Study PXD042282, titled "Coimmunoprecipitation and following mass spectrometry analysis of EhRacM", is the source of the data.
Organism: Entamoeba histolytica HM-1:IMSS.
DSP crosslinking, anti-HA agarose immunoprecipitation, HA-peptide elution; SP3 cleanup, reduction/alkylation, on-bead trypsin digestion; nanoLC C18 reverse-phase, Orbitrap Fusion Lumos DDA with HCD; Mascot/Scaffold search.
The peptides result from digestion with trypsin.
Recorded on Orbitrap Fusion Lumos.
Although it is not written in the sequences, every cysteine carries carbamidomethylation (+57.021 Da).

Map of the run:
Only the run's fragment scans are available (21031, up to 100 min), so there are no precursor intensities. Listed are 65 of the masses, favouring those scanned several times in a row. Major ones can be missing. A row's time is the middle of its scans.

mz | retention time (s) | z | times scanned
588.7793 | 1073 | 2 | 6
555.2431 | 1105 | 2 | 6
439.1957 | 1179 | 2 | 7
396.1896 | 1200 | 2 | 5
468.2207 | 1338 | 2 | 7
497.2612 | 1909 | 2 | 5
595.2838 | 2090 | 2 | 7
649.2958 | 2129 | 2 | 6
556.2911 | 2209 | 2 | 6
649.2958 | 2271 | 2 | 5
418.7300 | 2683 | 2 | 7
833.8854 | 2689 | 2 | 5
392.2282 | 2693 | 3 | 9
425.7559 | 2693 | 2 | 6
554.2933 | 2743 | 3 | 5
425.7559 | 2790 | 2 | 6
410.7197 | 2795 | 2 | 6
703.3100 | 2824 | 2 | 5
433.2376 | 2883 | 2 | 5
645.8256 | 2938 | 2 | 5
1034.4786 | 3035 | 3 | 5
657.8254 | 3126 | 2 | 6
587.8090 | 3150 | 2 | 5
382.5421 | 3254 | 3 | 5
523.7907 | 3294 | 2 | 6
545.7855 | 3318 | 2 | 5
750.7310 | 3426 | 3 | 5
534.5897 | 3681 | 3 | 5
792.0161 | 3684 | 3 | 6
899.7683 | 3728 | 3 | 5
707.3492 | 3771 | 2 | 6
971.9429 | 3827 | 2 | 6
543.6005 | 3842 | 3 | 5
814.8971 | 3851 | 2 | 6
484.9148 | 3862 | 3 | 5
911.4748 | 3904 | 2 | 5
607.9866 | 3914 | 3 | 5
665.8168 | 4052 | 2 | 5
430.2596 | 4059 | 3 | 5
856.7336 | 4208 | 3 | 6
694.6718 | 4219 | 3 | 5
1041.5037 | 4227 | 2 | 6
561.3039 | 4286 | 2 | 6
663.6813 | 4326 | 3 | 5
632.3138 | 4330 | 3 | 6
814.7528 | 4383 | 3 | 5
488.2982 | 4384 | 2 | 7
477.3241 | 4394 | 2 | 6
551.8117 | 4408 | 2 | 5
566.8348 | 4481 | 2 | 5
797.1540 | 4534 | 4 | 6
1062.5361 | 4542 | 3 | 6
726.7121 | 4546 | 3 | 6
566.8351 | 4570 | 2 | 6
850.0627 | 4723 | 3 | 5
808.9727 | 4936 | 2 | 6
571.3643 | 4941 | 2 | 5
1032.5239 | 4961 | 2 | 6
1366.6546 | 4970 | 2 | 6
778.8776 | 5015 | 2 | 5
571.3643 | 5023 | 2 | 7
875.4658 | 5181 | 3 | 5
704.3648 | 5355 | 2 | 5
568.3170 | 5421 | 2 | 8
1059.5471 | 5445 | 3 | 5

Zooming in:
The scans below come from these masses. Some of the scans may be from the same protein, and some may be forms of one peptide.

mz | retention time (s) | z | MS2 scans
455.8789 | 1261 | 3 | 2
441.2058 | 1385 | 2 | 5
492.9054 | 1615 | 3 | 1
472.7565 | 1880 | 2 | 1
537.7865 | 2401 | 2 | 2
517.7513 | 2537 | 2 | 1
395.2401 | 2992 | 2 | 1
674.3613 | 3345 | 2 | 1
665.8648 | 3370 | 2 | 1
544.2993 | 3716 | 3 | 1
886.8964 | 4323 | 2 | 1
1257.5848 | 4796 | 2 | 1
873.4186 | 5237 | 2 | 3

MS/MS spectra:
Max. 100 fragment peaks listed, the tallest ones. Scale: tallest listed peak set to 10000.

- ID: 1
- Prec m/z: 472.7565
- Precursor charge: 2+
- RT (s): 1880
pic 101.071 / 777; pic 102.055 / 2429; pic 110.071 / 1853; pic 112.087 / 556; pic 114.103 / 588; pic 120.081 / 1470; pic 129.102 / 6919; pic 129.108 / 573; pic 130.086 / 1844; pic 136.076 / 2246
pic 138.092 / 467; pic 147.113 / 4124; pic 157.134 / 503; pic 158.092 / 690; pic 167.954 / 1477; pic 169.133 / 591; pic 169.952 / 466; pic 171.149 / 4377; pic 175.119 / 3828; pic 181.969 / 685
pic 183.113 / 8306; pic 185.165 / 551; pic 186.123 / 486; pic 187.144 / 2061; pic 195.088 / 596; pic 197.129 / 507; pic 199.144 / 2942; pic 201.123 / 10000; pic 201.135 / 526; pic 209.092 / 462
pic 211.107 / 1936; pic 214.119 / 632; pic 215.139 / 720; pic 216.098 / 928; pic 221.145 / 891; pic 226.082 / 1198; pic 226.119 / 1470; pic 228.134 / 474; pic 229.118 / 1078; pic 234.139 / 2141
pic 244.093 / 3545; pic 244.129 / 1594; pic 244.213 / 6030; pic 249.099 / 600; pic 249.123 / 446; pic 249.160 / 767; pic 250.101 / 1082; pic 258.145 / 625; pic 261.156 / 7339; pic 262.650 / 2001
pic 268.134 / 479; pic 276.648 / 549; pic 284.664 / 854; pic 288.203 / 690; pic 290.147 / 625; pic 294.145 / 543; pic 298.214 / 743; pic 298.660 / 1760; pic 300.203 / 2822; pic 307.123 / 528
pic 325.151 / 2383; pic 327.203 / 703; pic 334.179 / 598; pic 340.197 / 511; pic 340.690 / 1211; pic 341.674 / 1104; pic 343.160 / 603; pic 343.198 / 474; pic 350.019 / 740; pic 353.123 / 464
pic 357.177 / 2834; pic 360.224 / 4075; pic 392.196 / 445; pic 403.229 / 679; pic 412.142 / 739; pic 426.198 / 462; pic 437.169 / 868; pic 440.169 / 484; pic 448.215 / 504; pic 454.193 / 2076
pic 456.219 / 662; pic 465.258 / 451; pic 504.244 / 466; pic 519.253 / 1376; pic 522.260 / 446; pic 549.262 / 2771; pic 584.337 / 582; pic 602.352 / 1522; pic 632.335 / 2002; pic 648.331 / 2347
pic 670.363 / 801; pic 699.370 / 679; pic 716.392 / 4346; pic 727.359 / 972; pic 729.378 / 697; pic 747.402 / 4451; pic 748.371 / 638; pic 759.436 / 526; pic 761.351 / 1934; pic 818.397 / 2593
Best hit: EVNELVNK [highly likely, 95%]
Assigned peaks: 147.113 [y1] | 261.156 [y2] | 360.224 [y3] | 602.352 [y5] | 716.392 [y6] | 229.118 [b2] | 343.160 [b3] | 129.102 [y1-H2O] | 130.086 [y1-NH3] | 244.129 [y2-NH3] | 343.198 [y3-NH3] | 584.337 [y5-H2O] | 699.370 [y6-NH3] | 211.107 [b2-H2O] | 325.151 [b3-H2O] | 454.193 [b4-H2O] | 102.055 [a1] | 201.123 [a2] | 327.203 [LVN internal] | 357.177 [NEL internal]

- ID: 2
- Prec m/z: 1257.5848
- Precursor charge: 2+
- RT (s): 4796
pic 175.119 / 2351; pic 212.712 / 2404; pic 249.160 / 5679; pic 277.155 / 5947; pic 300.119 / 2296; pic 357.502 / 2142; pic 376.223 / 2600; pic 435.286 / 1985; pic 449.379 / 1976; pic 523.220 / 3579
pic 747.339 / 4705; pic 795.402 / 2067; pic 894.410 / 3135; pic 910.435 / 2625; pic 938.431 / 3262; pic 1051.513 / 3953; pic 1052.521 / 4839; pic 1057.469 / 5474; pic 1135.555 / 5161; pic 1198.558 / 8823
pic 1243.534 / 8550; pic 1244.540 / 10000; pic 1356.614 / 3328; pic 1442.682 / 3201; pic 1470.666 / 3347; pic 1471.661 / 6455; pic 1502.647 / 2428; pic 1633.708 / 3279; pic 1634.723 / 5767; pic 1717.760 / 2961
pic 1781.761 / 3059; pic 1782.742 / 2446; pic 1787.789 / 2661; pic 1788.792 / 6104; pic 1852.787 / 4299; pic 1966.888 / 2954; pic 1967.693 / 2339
Best hit: YIVSSLAM[Oxidation]YNLGEYFSNNQER [almost certain, 99%]
Assigned peaks: 175.119 [y1] | 747.339 [y6] | 894.410 [y7] | 1057.469 [y8] | 1243.534 [y10] | 1356.614 [y11] | 1470.666 [y12] | 1633.708 [y13] | 277.155 [b2] | 376.223 [b3] | 1787.789 [y15-CH4SO] | 249.160 [a2] | 1244.540 [y10 iso1] | 1634.723 [y13 iso1]

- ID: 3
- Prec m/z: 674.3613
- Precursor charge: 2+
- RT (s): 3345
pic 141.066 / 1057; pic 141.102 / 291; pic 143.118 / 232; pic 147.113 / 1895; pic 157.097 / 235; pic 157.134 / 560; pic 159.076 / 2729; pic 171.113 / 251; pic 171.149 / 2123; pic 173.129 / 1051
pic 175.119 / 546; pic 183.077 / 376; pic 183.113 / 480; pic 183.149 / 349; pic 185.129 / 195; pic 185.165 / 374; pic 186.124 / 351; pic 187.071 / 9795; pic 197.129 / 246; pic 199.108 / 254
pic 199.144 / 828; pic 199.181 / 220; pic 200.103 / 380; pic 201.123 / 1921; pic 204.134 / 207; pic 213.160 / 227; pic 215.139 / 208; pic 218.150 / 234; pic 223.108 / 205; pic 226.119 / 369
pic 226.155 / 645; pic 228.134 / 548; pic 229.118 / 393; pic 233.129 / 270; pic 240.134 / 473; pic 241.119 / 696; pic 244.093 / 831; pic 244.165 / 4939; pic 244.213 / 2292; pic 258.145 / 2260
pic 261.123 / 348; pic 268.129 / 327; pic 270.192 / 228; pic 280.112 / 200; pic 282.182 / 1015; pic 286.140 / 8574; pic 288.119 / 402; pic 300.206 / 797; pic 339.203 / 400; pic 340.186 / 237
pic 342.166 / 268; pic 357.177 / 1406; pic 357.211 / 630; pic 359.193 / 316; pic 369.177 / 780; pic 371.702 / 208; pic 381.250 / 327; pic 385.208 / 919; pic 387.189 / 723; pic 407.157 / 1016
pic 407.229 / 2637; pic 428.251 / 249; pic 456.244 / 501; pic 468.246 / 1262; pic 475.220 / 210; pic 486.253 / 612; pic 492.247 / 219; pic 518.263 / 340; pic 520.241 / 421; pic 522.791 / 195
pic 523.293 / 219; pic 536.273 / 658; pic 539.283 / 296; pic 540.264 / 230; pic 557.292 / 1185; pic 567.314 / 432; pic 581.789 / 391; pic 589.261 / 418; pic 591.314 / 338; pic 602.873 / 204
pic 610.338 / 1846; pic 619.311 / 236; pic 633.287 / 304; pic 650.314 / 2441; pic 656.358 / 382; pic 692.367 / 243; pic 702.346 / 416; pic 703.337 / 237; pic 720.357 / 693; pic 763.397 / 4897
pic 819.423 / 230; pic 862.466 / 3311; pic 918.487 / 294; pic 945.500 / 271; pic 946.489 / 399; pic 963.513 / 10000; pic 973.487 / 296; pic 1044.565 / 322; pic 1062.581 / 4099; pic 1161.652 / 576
Best hit: GEVVTVINEYPK [almost certain, 99%]
Assigned peaks: 147.113 [y1] | 244.165 [y2] | 407.229 [y3] | 536.273 [y4] | 650.314 [y5] | 763.397 [y6] | 862.466 [y7] | 963.513 [y8] | 1062.581 [y9] | 1161.652 [y10] | 187.071 [b2] | 286.140 [b3] | 385.208 [b4] | 486.253 [b5] | 226.155 [y2-H2O] | 518.263 [y4-H2O] | 633.287 [y5-NH3] | 945.500 [y8-H2O] | 946.489 [y8-NH3] | 1044.565 [y9-H2O] | 522.791 [y9-H2O^2+] | 268.129 [b3-H2O] | 468.246 [b5-H2O] | 567.314 [b6-H2O] | 159.076 [a2] | 258.145 [a3] | 357.211 [a4] | 171.149 [VV-CO internal] | 173.129 [VT-CO internal] | 183.113 [VT-H2O internal] | 185.165 [VI-CO internal] | 199.144 [VV internal] | 201.123 [VT internal] | 213.160 [VI internal] | 228.134 [IN internal] | 229.118 [EV internal] | 233.129 [YP-CO internal] | 244.093 [NE internal] | 261.123 [YP internal] | 357.177 [INE internal] | 407.157 [NEY internal] | 428.251 [TVIN internal] | 456.244 [VINE internal] | 520.241 [INEY internal] | 523.293 [y9-H2O^2+ iso1]

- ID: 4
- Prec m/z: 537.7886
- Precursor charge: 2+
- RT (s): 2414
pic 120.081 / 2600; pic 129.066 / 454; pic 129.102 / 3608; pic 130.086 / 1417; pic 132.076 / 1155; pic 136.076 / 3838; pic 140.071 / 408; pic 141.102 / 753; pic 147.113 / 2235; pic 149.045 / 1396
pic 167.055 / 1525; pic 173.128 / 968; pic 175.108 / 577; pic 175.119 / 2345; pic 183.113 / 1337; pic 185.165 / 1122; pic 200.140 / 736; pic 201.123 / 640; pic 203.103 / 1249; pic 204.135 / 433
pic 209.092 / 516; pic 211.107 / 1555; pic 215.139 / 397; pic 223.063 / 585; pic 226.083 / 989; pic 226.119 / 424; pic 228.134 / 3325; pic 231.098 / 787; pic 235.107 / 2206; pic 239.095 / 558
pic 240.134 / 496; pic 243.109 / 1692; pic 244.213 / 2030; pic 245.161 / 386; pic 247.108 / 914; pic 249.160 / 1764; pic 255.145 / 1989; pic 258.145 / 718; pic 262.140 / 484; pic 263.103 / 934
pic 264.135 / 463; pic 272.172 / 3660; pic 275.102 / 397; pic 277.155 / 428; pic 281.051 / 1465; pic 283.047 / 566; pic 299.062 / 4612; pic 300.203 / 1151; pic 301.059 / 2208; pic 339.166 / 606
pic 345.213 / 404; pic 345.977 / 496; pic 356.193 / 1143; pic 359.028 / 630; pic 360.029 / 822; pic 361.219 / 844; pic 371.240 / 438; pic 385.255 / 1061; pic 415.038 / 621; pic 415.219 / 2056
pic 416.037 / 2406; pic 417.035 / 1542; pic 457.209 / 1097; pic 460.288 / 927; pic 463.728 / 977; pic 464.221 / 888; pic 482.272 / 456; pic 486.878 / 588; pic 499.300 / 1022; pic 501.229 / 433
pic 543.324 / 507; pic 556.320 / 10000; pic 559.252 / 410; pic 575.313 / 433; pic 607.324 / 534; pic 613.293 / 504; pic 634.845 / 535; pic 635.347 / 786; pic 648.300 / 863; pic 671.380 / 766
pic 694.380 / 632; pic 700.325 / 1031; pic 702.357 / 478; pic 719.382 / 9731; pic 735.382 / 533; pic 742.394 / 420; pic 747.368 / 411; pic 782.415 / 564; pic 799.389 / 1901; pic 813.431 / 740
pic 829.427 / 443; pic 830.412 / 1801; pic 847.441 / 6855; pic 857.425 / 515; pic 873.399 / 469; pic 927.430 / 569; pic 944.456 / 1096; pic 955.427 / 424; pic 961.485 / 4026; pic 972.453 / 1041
Best hit: INQYGNLPR [almost certain, 99%]
Assigned peaks: 175.119 [y1] | 272.172 [y2] | 385.255 [y3] | 499.300 [y4] | 556.320 [y5] | 719.382 [y6] | 847.441 [y7] | 961.485 [y8] | 228.134 [b2] | 356.193 [b3] | 255.145 [y2-NH3] | 482.272 [y4-NH3] | 702.357 [y6-NH3] | 830.412 [y7-NH3] | 944.456 [y8-NH3] | 211.107 [b2-NH3] | 339.166 [b3-NH3] | 559.252 [b5-NH3] | 200.140 [a2] | 243.109 [NQ internal] | 136.076 [imm. Y]

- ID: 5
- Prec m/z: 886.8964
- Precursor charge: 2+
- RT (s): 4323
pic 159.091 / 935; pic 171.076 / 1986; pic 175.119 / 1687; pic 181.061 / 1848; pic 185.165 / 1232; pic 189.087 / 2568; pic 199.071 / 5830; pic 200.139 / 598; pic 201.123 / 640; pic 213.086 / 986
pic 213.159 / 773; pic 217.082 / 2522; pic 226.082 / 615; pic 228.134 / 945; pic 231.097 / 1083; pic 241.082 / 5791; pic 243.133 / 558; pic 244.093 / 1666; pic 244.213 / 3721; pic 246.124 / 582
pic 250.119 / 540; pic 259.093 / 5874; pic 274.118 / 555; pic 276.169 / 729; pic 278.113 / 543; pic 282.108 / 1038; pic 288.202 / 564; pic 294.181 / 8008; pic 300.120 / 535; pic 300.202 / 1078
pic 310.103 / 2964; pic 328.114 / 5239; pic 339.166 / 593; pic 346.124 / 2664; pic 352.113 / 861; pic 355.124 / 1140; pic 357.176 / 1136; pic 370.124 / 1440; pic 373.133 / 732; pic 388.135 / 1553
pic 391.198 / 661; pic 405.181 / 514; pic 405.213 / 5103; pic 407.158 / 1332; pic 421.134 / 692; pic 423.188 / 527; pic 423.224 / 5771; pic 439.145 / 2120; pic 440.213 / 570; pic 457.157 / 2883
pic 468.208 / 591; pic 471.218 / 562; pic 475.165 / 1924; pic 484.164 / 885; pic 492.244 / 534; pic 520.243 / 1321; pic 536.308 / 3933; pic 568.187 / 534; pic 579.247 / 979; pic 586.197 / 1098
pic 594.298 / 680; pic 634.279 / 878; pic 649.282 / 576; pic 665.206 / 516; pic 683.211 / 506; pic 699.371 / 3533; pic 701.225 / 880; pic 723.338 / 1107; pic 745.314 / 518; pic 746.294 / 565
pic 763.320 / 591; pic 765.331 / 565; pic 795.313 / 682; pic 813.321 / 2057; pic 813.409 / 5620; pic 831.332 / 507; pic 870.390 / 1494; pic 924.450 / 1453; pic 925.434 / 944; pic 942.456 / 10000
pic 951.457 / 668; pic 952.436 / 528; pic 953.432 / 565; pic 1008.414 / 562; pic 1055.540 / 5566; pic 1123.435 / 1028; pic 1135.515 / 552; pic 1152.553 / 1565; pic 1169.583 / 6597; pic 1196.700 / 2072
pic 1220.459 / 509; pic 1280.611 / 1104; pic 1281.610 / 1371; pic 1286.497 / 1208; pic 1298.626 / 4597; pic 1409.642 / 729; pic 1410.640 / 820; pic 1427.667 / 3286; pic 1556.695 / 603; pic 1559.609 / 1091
Best hit: ESEEENLENYIEFK [almost certain, 99%]
Assigned peaks: 294.181 [y2] | 423.224 [y3] | 536.308 [y4] | 699.371 [y5] | 813.409 [y6] | 942.456 [y7] | 1055.540 [y8] | 1169.583 [y9] | 1298.626 [y10] | 1427.667 [y11] | 217.082 [b2] | 346.124 [b3] | 475.165 [b4] | 831.332 [b7] | 276.169 [y2-H2O] | 405.213 [y3-H2O] | 924.450 [y7-H2O] | 925.434 [y7-NH3] | 1152.553 [y9-NH3] | 1280.611 [y10-H2O] | 1281.610 [y10-NH3] | 1410.640 [y11-NH3] | 199.071 [b2-H2O] | 328.114 [b3-H2O] | 457.157 [b4-H2O] | 586.197 [b5-H2O] | 701.225 [b6-NH3] | 813.321 [b7-H2O] | 1220.459 [b10-NH3] | 189.087 [a2] | 200.139 [NL-CO internal] | 226.082 [EN-H2O internal] | 228.134 [NL internal] | 231.097 [EE-CO internal] | 241.082 [EE-H2O internal] | 243.133 [LE internal] | 244.093 [EN internal] | 250.119 [NY-CO internal] | 259.093 [EE internal] | 278.113 [NY internal] | 339.166 [ENL-H2O internal] | 355.124 [EEN-H2O internal] | 357.176 [ENL internal] | 370.124 [EEE-H2O internal] | 373.133 [EEN internal] | 388.135 [EEE internal] | 391.198 [NYI internal] | 407.158 [ENY internal] | 471.218 [NLEN internal] | 520.243 [LENY internal]

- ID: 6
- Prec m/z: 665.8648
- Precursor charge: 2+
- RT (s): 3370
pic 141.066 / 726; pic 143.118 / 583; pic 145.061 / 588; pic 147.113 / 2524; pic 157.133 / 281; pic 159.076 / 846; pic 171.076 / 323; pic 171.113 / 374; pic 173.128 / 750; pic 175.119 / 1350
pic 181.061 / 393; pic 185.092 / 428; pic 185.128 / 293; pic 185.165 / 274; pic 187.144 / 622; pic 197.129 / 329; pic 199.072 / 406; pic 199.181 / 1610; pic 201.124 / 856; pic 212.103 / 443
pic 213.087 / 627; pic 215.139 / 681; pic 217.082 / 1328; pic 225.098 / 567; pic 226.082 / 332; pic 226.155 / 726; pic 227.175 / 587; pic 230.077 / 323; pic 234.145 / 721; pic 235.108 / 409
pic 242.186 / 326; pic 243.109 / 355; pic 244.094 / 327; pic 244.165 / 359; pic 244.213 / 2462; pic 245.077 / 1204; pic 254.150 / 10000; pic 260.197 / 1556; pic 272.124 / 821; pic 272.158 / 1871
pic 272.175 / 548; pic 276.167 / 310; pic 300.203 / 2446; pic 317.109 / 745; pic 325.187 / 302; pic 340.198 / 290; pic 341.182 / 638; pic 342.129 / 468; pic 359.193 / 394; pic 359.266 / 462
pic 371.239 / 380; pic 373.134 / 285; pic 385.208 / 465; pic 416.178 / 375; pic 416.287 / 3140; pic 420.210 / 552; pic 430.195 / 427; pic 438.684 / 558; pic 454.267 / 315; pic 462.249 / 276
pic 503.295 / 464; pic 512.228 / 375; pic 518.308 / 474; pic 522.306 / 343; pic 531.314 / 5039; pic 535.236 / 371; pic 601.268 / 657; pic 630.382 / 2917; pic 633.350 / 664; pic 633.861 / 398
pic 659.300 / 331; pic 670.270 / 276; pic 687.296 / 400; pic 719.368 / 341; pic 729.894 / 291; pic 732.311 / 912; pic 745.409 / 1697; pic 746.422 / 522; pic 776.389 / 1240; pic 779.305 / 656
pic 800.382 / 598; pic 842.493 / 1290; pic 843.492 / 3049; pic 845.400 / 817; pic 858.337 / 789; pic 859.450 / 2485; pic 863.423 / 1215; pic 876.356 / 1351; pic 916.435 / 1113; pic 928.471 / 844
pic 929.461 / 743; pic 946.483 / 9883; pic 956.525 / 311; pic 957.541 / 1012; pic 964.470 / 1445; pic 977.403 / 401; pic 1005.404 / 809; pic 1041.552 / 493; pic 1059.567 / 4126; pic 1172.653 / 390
Best hit: unassigned
Some peaks fit a peptide that may have been co-isolated: M[Oxidation]NHLGYIAITSGSENITR/3 at m/z 665.00, with 175.119 [y1] | 276.167 [y2] | 503.295 [y4] | 512.228 [b4] | 719.368 [y6] | 732.311 [b6] | 776.389 [y7] | 845.400 [b7] | 863.423 [y8] | 916.435 [b8] | 964.470 [y9]

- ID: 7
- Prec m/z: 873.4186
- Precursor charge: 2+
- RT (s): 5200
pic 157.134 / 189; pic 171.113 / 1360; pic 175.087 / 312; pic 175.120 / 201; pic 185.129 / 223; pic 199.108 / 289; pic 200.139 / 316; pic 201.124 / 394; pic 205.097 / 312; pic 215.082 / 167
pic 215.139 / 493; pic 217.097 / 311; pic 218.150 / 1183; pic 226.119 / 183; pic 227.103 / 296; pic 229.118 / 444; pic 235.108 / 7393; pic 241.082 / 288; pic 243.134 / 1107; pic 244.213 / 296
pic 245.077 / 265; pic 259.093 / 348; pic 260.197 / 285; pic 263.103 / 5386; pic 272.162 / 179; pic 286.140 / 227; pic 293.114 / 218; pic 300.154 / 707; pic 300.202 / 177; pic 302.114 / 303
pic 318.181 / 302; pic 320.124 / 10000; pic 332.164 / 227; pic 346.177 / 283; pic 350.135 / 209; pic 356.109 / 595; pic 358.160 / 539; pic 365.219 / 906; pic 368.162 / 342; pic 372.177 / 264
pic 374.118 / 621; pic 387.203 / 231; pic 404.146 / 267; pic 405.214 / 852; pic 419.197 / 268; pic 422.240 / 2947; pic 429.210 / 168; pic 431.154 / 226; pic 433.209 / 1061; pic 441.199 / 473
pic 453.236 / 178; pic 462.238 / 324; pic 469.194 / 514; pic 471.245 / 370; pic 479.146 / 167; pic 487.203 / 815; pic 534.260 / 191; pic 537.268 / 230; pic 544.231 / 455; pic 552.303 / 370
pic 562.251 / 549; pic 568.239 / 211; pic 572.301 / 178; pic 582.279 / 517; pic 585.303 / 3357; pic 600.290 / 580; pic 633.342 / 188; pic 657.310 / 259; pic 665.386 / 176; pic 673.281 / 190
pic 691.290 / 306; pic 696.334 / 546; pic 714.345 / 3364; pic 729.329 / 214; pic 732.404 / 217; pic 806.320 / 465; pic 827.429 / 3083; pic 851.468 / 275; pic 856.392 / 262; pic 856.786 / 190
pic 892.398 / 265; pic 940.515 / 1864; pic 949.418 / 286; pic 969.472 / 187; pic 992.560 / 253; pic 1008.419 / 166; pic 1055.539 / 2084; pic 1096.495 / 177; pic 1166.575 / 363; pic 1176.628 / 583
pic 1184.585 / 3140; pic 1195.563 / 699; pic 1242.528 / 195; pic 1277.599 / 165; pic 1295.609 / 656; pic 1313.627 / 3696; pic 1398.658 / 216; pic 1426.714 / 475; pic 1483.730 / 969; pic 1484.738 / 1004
Best hit: DFGLEEDIIEYGFAK [almost certain, 99%]
Assigned peaks: 218.150 [y2] | 365.219 [y3] | 422.240 [y4] | 585.303 [y5] | 714.345 [y6] | 827.429 [y7] | 940.515 [y8] | 1055.539 [y9] | 1184.585 [y10] | 1313.627 [y11] | 657.310 [y11^2+] | 1426.714 [y12] | 1483.730 [y13] | 263.103 [b2] | 320.124 [b3] | 433.209 [b4] | 562.251 [b5] | 691.290 [b6] | 806.320 [b7] | 200.139 [y2-H2O] | 201.124 [y2-NH3] | 405.214 [y4-NH3] | 696.334 [y6-H2O] | 1166.575 [y10-H2O] | 1295.609 [y11-H2O] | 302.114 [b3-H2O] | 673.281 [b6-H2O] | 235.108 [a2] | 534.260 [a5] | 171.113 [GL internal] | 205.097 [FG internal] | 215.139 [LE-CO internal] | 229.118 [DI internal] | 241.082 [EE-H2O internal] | 243.134 [LE internal] | 245.077 [ED internal] | 259.093 [EE internal] | 293.114 [EY internal] | 300.154 [GLE internal] | 318.181 [FGL internal] | 350.135 [EYG internal] | 356.109 [EED-H2O internal] | 358.160 [EDI internal] | 368.162 [YGF internal] | 372.177 [LEE internal] | 374.118 [EED internal] | 471.245 [EDII internal] | 487.203 [LEED internal] | 1484.738 [y13 iso1]

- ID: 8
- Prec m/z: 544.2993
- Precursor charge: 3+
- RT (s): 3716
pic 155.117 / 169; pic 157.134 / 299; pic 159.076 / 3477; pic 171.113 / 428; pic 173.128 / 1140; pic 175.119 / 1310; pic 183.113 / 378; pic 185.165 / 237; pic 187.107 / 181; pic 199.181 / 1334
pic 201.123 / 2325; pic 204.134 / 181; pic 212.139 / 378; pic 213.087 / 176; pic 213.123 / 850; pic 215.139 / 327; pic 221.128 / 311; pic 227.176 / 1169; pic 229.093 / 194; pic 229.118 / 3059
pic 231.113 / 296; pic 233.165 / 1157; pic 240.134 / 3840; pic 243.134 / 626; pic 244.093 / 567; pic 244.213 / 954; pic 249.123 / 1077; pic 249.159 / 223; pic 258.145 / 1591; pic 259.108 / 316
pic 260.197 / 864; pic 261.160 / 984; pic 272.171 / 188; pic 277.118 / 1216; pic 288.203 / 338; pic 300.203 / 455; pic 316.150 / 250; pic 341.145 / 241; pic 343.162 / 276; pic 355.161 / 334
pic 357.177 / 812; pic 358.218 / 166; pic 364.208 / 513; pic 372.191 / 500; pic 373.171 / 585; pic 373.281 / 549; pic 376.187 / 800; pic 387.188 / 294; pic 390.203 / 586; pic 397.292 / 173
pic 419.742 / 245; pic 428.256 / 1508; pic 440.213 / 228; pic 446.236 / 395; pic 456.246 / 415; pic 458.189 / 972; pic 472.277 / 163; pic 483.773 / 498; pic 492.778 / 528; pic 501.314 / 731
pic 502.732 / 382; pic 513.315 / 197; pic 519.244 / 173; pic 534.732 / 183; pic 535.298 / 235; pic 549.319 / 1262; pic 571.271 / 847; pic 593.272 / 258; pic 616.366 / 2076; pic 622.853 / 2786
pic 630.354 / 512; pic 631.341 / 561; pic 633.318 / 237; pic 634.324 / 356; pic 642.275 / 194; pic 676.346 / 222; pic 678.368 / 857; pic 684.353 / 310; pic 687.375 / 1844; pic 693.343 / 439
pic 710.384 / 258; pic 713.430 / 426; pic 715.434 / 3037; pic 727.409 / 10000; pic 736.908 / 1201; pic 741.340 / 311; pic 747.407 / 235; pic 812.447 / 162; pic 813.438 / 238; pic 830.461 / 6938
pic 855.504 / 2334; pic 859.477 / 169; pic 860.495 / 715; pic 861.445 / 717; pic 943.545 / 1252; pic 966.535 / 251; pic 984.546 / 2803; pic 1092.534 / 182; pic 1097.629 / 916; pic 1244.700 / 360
Best hit: SAVEFLEKPENVIR [almost certain, 99%]
Assigned peaks: 175.119 [y1] | 288.203 [y2] | 501.314 [y4] | 630.354 [y5] | 727.409 [y6] | 364.208 [y6^2+] | 855.504 [y7] | 428.256 [y7^2+] | 984.546 [y8] | 492.778 [y8^2+] | 1097.629 [y9] | 549.319 [y9^2+] | 1244.700 [y10] | 622.853 [y10^2+] | 687.375 [y11^2+] | 736.908 [y12^2+] | 159.076 [b2] | 258.145 [b3] | 387.188 [b4] | 710.384 [y6-NH3] | 419.742 [y7-NH3^2+] | 966.535 [y8-H2O] | 483.773 [y8-H2O^2+] | 678.368 [y11-H2O^2+] | 240.134 [b3-H2O] | 171.113 [AV internal] | 201.123 [VE-CO internal] | 215.139 [LE-CO internal] | 229.118 [VE internal] | 233.165 [FL-CO internal] | 243.134 [LE internal] | 244.093 [EN internal] | 249.123 [EF-CO internal] | 259.108 [EF-H2O internal] | 261.160 [FL internal] | 277.118 [EF internal] | 341.145 [PEN internal] | 343.162 [ENV internal] | 372.191 [EFL-H2O internal] | 376.187 [VEF internal] | 390.203 [EFL internal] | 440.213 [PENV internal] | 456.246 [ENVI internal] | 519.244 [EFLE internal]

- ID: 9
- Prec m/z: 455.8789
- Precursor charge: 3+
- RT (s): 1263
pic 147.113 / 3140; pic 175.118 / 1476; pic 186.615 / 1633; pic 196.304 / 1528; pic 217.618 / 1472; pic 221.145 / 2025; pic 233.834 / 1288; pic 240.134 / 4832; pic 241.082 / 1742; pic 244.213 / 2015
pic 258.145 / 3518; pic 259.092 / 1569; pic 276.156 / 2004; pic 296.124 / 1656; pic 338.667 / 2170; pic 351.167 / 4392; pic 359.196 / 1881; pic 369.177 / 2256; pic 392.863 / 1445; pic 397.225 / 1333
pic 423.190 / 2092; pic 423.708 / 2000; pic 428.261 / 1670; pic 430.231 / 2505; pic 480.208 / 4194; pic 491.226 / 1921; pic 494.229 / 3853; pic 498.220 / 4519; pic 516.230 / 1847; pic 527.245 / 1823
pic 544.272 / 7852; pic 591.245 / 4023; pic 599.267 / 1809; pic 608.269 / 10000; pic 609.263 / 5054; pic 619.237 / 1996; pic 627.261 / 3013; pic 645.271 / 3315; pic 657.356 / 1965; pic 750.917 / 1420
Best hit: EKEEEINAM[Oxidation]EK [almost certain, 99%]
Assigned peaks: 147.113 [y1] | 276.156 [y2] | 423.190 [y3] | 494.229 [y4] | 608.269 [y5] | 258.145 [b2] | 516.230 [b4] | 645.271 [b5] | 430.231 [y4-CH4SO] | 544.272 [y5-CH4SO] | 591.245 [y5-NH3] | 296.124 [y5-NH3^2+] | 657.356 [y6-CH4SO] | 240.134 [b2-H2O] | 369.177 [b3-H2O] | 498.220 [b4-H2O] | 627.261 [b5-H2O] | 359.196 [a3] | 241.082 [EE-H2O internal] | 259.092 [EE internal]

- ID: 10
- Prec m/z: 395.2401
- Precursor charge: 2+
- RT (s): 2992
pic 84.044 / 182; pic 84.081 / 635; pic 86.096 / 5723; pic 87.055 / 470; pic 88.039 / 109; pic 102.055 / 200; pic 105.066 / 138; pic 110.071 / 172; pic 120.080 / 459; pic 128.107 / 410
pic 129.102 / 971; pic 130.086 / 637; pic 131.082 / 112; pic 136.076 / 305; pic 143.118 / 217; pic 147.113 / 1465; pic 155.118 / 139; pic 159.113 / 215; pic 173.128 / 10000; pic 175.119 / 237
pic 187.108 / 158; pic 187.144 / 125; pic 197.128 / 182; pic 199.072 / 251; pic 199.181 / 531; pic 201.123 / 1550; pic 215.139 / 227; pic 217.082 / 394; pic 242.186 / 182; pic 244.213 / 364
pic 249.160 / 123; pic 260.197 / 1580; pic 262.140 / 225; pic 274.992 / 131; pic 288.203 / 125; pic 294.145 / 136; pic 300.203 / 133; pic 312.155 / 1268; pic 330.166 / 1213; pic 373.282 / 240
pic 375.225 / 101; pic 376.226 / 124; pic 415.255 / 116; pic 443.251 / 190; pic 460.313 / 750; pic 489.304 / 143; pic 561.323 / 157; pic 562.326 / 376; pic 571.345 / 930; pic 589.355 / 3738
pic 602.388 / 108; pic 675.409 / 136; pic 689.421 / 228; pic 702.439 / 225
Best hit: SIESIIK [almost certain, 98%]
Assigned peaks: 147.113 [y1] | 260.197 [y2] | 373.282 [y3] | 460.313 [y4] | 589.355 [y5] | 702.439 [y6] | 201.123 [b2] | 330.166 [b3] | 129.102 [y1-H2O] | 130.086 [y1-NH3] | 242.186 [y2-H2O] | 571.345 [y5-H2O] | 312.155 [b3-H2O] | 173.128 [a2] | 199.072 [ES-H2O internal] | 217.082 [ES internal] | 443.251 [IESI internal] | 84.044 [imm. E-H2O] | 84.081 [imm. K-NH3] | 86.096 [imm. L/I] | 102.055 [imm. E]

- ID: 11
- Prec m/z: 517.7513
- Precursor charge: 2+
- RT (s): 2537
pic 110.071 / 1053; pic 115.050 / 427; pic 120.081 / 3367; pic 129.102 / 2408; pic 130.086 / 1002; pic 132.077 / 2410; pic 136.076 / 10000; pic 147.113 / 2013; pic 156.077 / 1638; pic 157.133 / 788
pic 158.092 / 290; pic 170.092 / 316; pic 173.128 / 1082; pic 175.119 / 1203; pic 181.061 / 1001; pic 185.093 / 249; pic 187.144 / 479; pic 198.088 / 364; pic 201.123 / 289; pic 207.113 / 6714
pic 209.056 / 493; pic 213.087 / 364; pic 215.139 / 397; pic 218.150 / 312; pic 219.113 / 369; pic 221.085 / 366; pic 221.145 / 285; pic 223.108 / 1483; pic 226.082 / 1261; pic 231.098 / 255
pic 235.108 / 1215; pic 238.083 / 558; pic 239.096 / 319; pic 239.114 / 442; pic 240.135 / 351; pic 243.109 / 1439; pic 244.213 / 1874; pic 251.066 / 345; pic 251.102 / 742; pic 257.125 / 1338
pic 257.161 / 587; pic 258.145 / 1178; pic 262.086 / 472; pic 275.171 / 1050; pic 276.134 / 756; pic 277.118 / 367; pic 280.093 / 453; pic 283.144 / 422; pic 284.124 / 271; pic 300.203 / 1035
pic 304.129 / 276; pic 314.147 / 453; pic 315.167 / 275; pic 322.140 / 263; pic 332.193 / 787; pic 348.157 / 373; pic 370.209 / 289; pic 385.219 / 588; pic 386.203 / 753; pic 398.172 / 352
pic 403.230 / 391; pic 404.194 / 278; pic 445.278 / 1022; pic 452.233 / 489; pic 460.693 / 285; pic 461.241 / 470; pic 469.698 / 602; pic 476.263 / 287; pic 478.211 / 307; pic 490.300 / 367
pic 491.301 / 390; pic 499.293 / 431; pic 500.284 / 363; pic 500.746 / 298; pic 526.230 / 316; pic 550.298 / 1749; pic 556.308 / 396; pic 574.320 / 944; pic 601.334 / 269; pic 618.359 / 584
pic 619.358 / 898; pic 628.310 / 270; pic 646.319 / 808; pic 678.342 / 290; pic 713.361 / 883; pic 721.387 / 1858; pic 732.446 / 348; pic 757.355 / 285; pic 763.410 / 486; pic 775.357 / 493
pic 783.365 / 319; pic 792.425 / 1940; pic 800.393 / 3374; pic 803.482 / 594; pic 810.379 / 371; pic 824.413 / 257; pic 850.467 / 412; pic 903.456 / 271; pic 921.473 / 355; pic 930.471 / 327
Best hit: AYSYFQQK [almost certain, 99%]
Assigned peaks: 147.113 [y1] | 275.171 [y2] | 403.230 [y3] | 550.298 [y4] | 713.361 [y5] | 800.393 [y6] | 235.108 [b2] | 322.140 [b3] | 129.102 [y1-H2O] | 130.086 [y1-NH3] | 257.161 [y2-H2O] | 258.145 [y2-NH3] | 385.219 [y3-H2O] | 386.203 [y3-NH3] | 783.365 [y6-NH3] | 304.129 [b3-H2O] | 207.113 [a2] | 398.172 [SYF internal] | 404.194 [FQQ internal] | 526.230 [SYFQ internal] | 120.081 [imm. F] | 136.076 [imm. Y]
Probably co-isolated: NQAFELNAK/2 at m/z 517.77, with 218.150 [y2] | 243.109 [b2] | 314.147 [b3] | 332.193 [y3] | 445.278 [y4] | 574.320 [y5] | 721.387 [y6] | 792.425 [y7]

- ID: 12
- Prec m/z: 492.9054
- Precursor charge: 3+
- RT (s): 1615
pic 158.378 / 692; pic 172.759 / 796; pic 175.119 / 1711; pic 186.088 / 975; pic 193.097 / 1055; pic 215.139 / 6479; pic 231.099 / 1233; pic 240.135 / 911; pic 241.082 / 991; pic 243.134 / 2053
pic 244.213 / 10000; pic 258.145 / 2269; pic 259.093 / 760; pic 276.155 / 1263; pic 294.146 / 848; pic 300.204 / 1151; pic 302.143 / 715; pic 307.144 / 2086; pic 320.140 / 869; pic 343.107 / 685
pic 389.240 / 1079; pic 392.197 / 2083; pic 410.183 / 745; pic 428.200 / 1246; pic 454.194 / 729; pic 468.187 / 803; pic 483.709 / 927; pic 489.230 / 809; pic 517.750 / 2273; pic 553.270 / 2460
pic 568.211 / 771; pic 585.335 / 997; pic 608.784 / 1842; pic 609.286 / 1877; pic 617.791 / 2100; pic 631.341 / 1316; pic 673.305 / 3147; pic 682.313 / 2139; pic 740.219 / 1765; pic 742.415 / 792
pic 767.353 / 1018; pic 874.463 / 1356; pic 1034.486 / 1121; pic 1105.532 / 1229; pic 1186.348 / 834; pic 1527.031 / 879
Best hit: LEEACDKNQLEK [almost certain, 99%]
Assigned peaks: 276.155 [y2] | 389.240 [y3] | 631.341 [y5] | 874.463 [y7] | 1034.486 [y8] | 517.750 [y8^2+] | 1105.532 [y9] | 553.270 [y9^2+] | 617.791 [y10^2+] | 682.313 [y11^2+] | 243.134 [b2] | 258.145 [y2-H2O] | 742.415 [y6-NH3] | 608.784 [y10-H2O^2+] | 673.305 [y11-H2O^2+] | 215.139 [a2] | 231.099 [EE-CO internal] | 241.082 [EE-H2O internal] | 259.093 [EE internal] | 609.286 [y10-H2O^2+ iso1]

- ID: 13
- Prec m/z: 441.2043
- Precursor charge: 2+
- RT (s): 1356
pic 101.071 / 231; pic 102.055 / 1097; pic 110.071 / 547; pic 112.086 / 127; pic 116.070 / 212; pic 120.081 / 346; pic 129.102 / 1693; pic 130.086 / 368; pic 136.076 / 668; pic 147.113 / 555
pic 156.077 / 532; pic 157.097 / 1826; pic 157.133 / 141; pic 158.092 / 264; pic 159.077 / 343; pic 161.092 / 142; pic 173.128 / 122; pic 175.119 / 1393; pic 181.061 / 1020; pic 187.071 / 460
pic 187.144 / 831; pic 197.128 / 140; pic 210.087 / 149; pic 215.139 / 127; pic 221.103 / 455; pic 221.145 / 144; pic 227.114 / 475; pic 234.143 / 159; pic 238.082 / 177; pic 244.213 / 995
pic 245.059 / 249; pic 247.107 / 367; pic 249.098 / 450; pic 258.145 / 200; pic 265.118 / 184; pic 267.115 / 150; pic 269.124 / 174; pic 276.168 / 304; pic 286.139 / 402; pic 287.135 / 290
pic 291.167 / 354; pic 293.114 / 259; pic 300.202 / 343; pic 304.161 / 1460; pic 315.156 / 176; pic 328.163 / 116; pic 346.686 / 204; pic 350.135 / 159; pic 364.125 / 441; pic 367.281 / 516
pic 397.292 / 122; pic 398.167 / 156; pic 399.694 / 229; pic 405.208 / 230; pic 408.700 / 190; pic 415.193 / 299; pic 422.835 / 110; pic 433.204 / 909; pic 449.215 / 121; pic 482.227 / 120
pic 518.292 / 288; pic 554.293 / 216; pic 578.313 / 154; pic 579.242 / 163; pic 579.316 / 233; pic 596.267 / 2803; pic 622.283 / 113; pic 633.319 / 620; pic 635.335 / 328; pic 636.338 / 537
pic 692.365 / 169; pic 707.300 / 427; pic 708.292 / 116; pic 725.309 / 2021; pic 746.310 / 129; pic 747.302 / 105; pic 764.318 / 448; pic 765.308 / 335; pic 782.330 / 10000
Best hit: VGEYEER [almost certain, 99%]
Assigned peaks: 175.119 [y1] | 304.161 [y2] | 433.204 [y3] | 596.267 [y4] | 725.309 [y5] | 782.330 [y6] | 157.097 [b2] | 286.139 [b3] | 158.092 [y1-NH3] | 287.135 [y2-NH3] | 415.193 [y3-H2O] | 579.242 [y4-NH3] | 764.318 [y6-H2O] | 765.308 [y6-NH3] | 129.102 [a2] | 258.145 [a3] | 159.077 [GE-CO internal] | 187.071 [GE internal] | 265.118 [EY-CO internal] | 293.114 [EY internal] | 350.135 [GEY internal] | 102.055 [imm. E] | 112.086 [imm. R-NH3] | 136.076 [imm. Y]

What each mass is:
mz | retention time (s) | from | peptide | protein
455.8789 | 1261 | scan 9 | EKEEEINAM[Oxidation]EK | Uncharacterized protein (C4M4T2)
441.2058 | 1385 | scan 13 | VGEYEER | Uncharacterized protein (C4M4T2)
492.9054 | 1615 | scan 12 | LEEACDKNQLEK | Uncharacterized protein (C4M4T2)
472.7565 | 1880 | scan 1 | EVNELVNK | Uncharacterized protein (C4M4T2)
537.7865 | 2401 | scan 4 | INQYGNLPR | Uncharacterized protein (C4M4T2)
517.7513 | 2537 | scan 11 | AYSYFQQK | Uncharacterized protein (C4M4T2)
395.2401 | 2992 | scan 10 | SIESIIK | Uncharacterized protein (C4M4T2)
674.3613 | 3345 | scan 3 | GEVVTVINEYPK | Uncharacterized protein (C4M4T2)
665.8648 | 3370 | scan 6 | no label | -
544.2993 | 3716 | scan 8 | SAVEFLEKPENVIR | Uncharacterized protein (C4M4T2)
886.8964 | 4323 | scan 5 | ESEEENLENYIEFK | Uncharacterized protein (C4M4T2)
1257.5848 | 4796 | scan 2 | YIVSSLAM[Oxidation]YNLGEYFSNNQER | Uncharacterized protein (C4M4T2)
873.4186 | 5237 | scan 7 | DFGLEEDIIEYGFAK | Uncharacterized protein (C4M4T2)

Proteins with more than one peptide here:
- Scans 1, 2, 3, 4, 5, 7, 8, 9, 10, 11, 12 and 13: 12 peptides of Uncharacterized protein (EHI_095200, C4M4T2). These scans cover residues 115-135, 274-287, 292-298, 309-326, 334-347, 395-437, 440-448 and 585-596 of its 645 residues.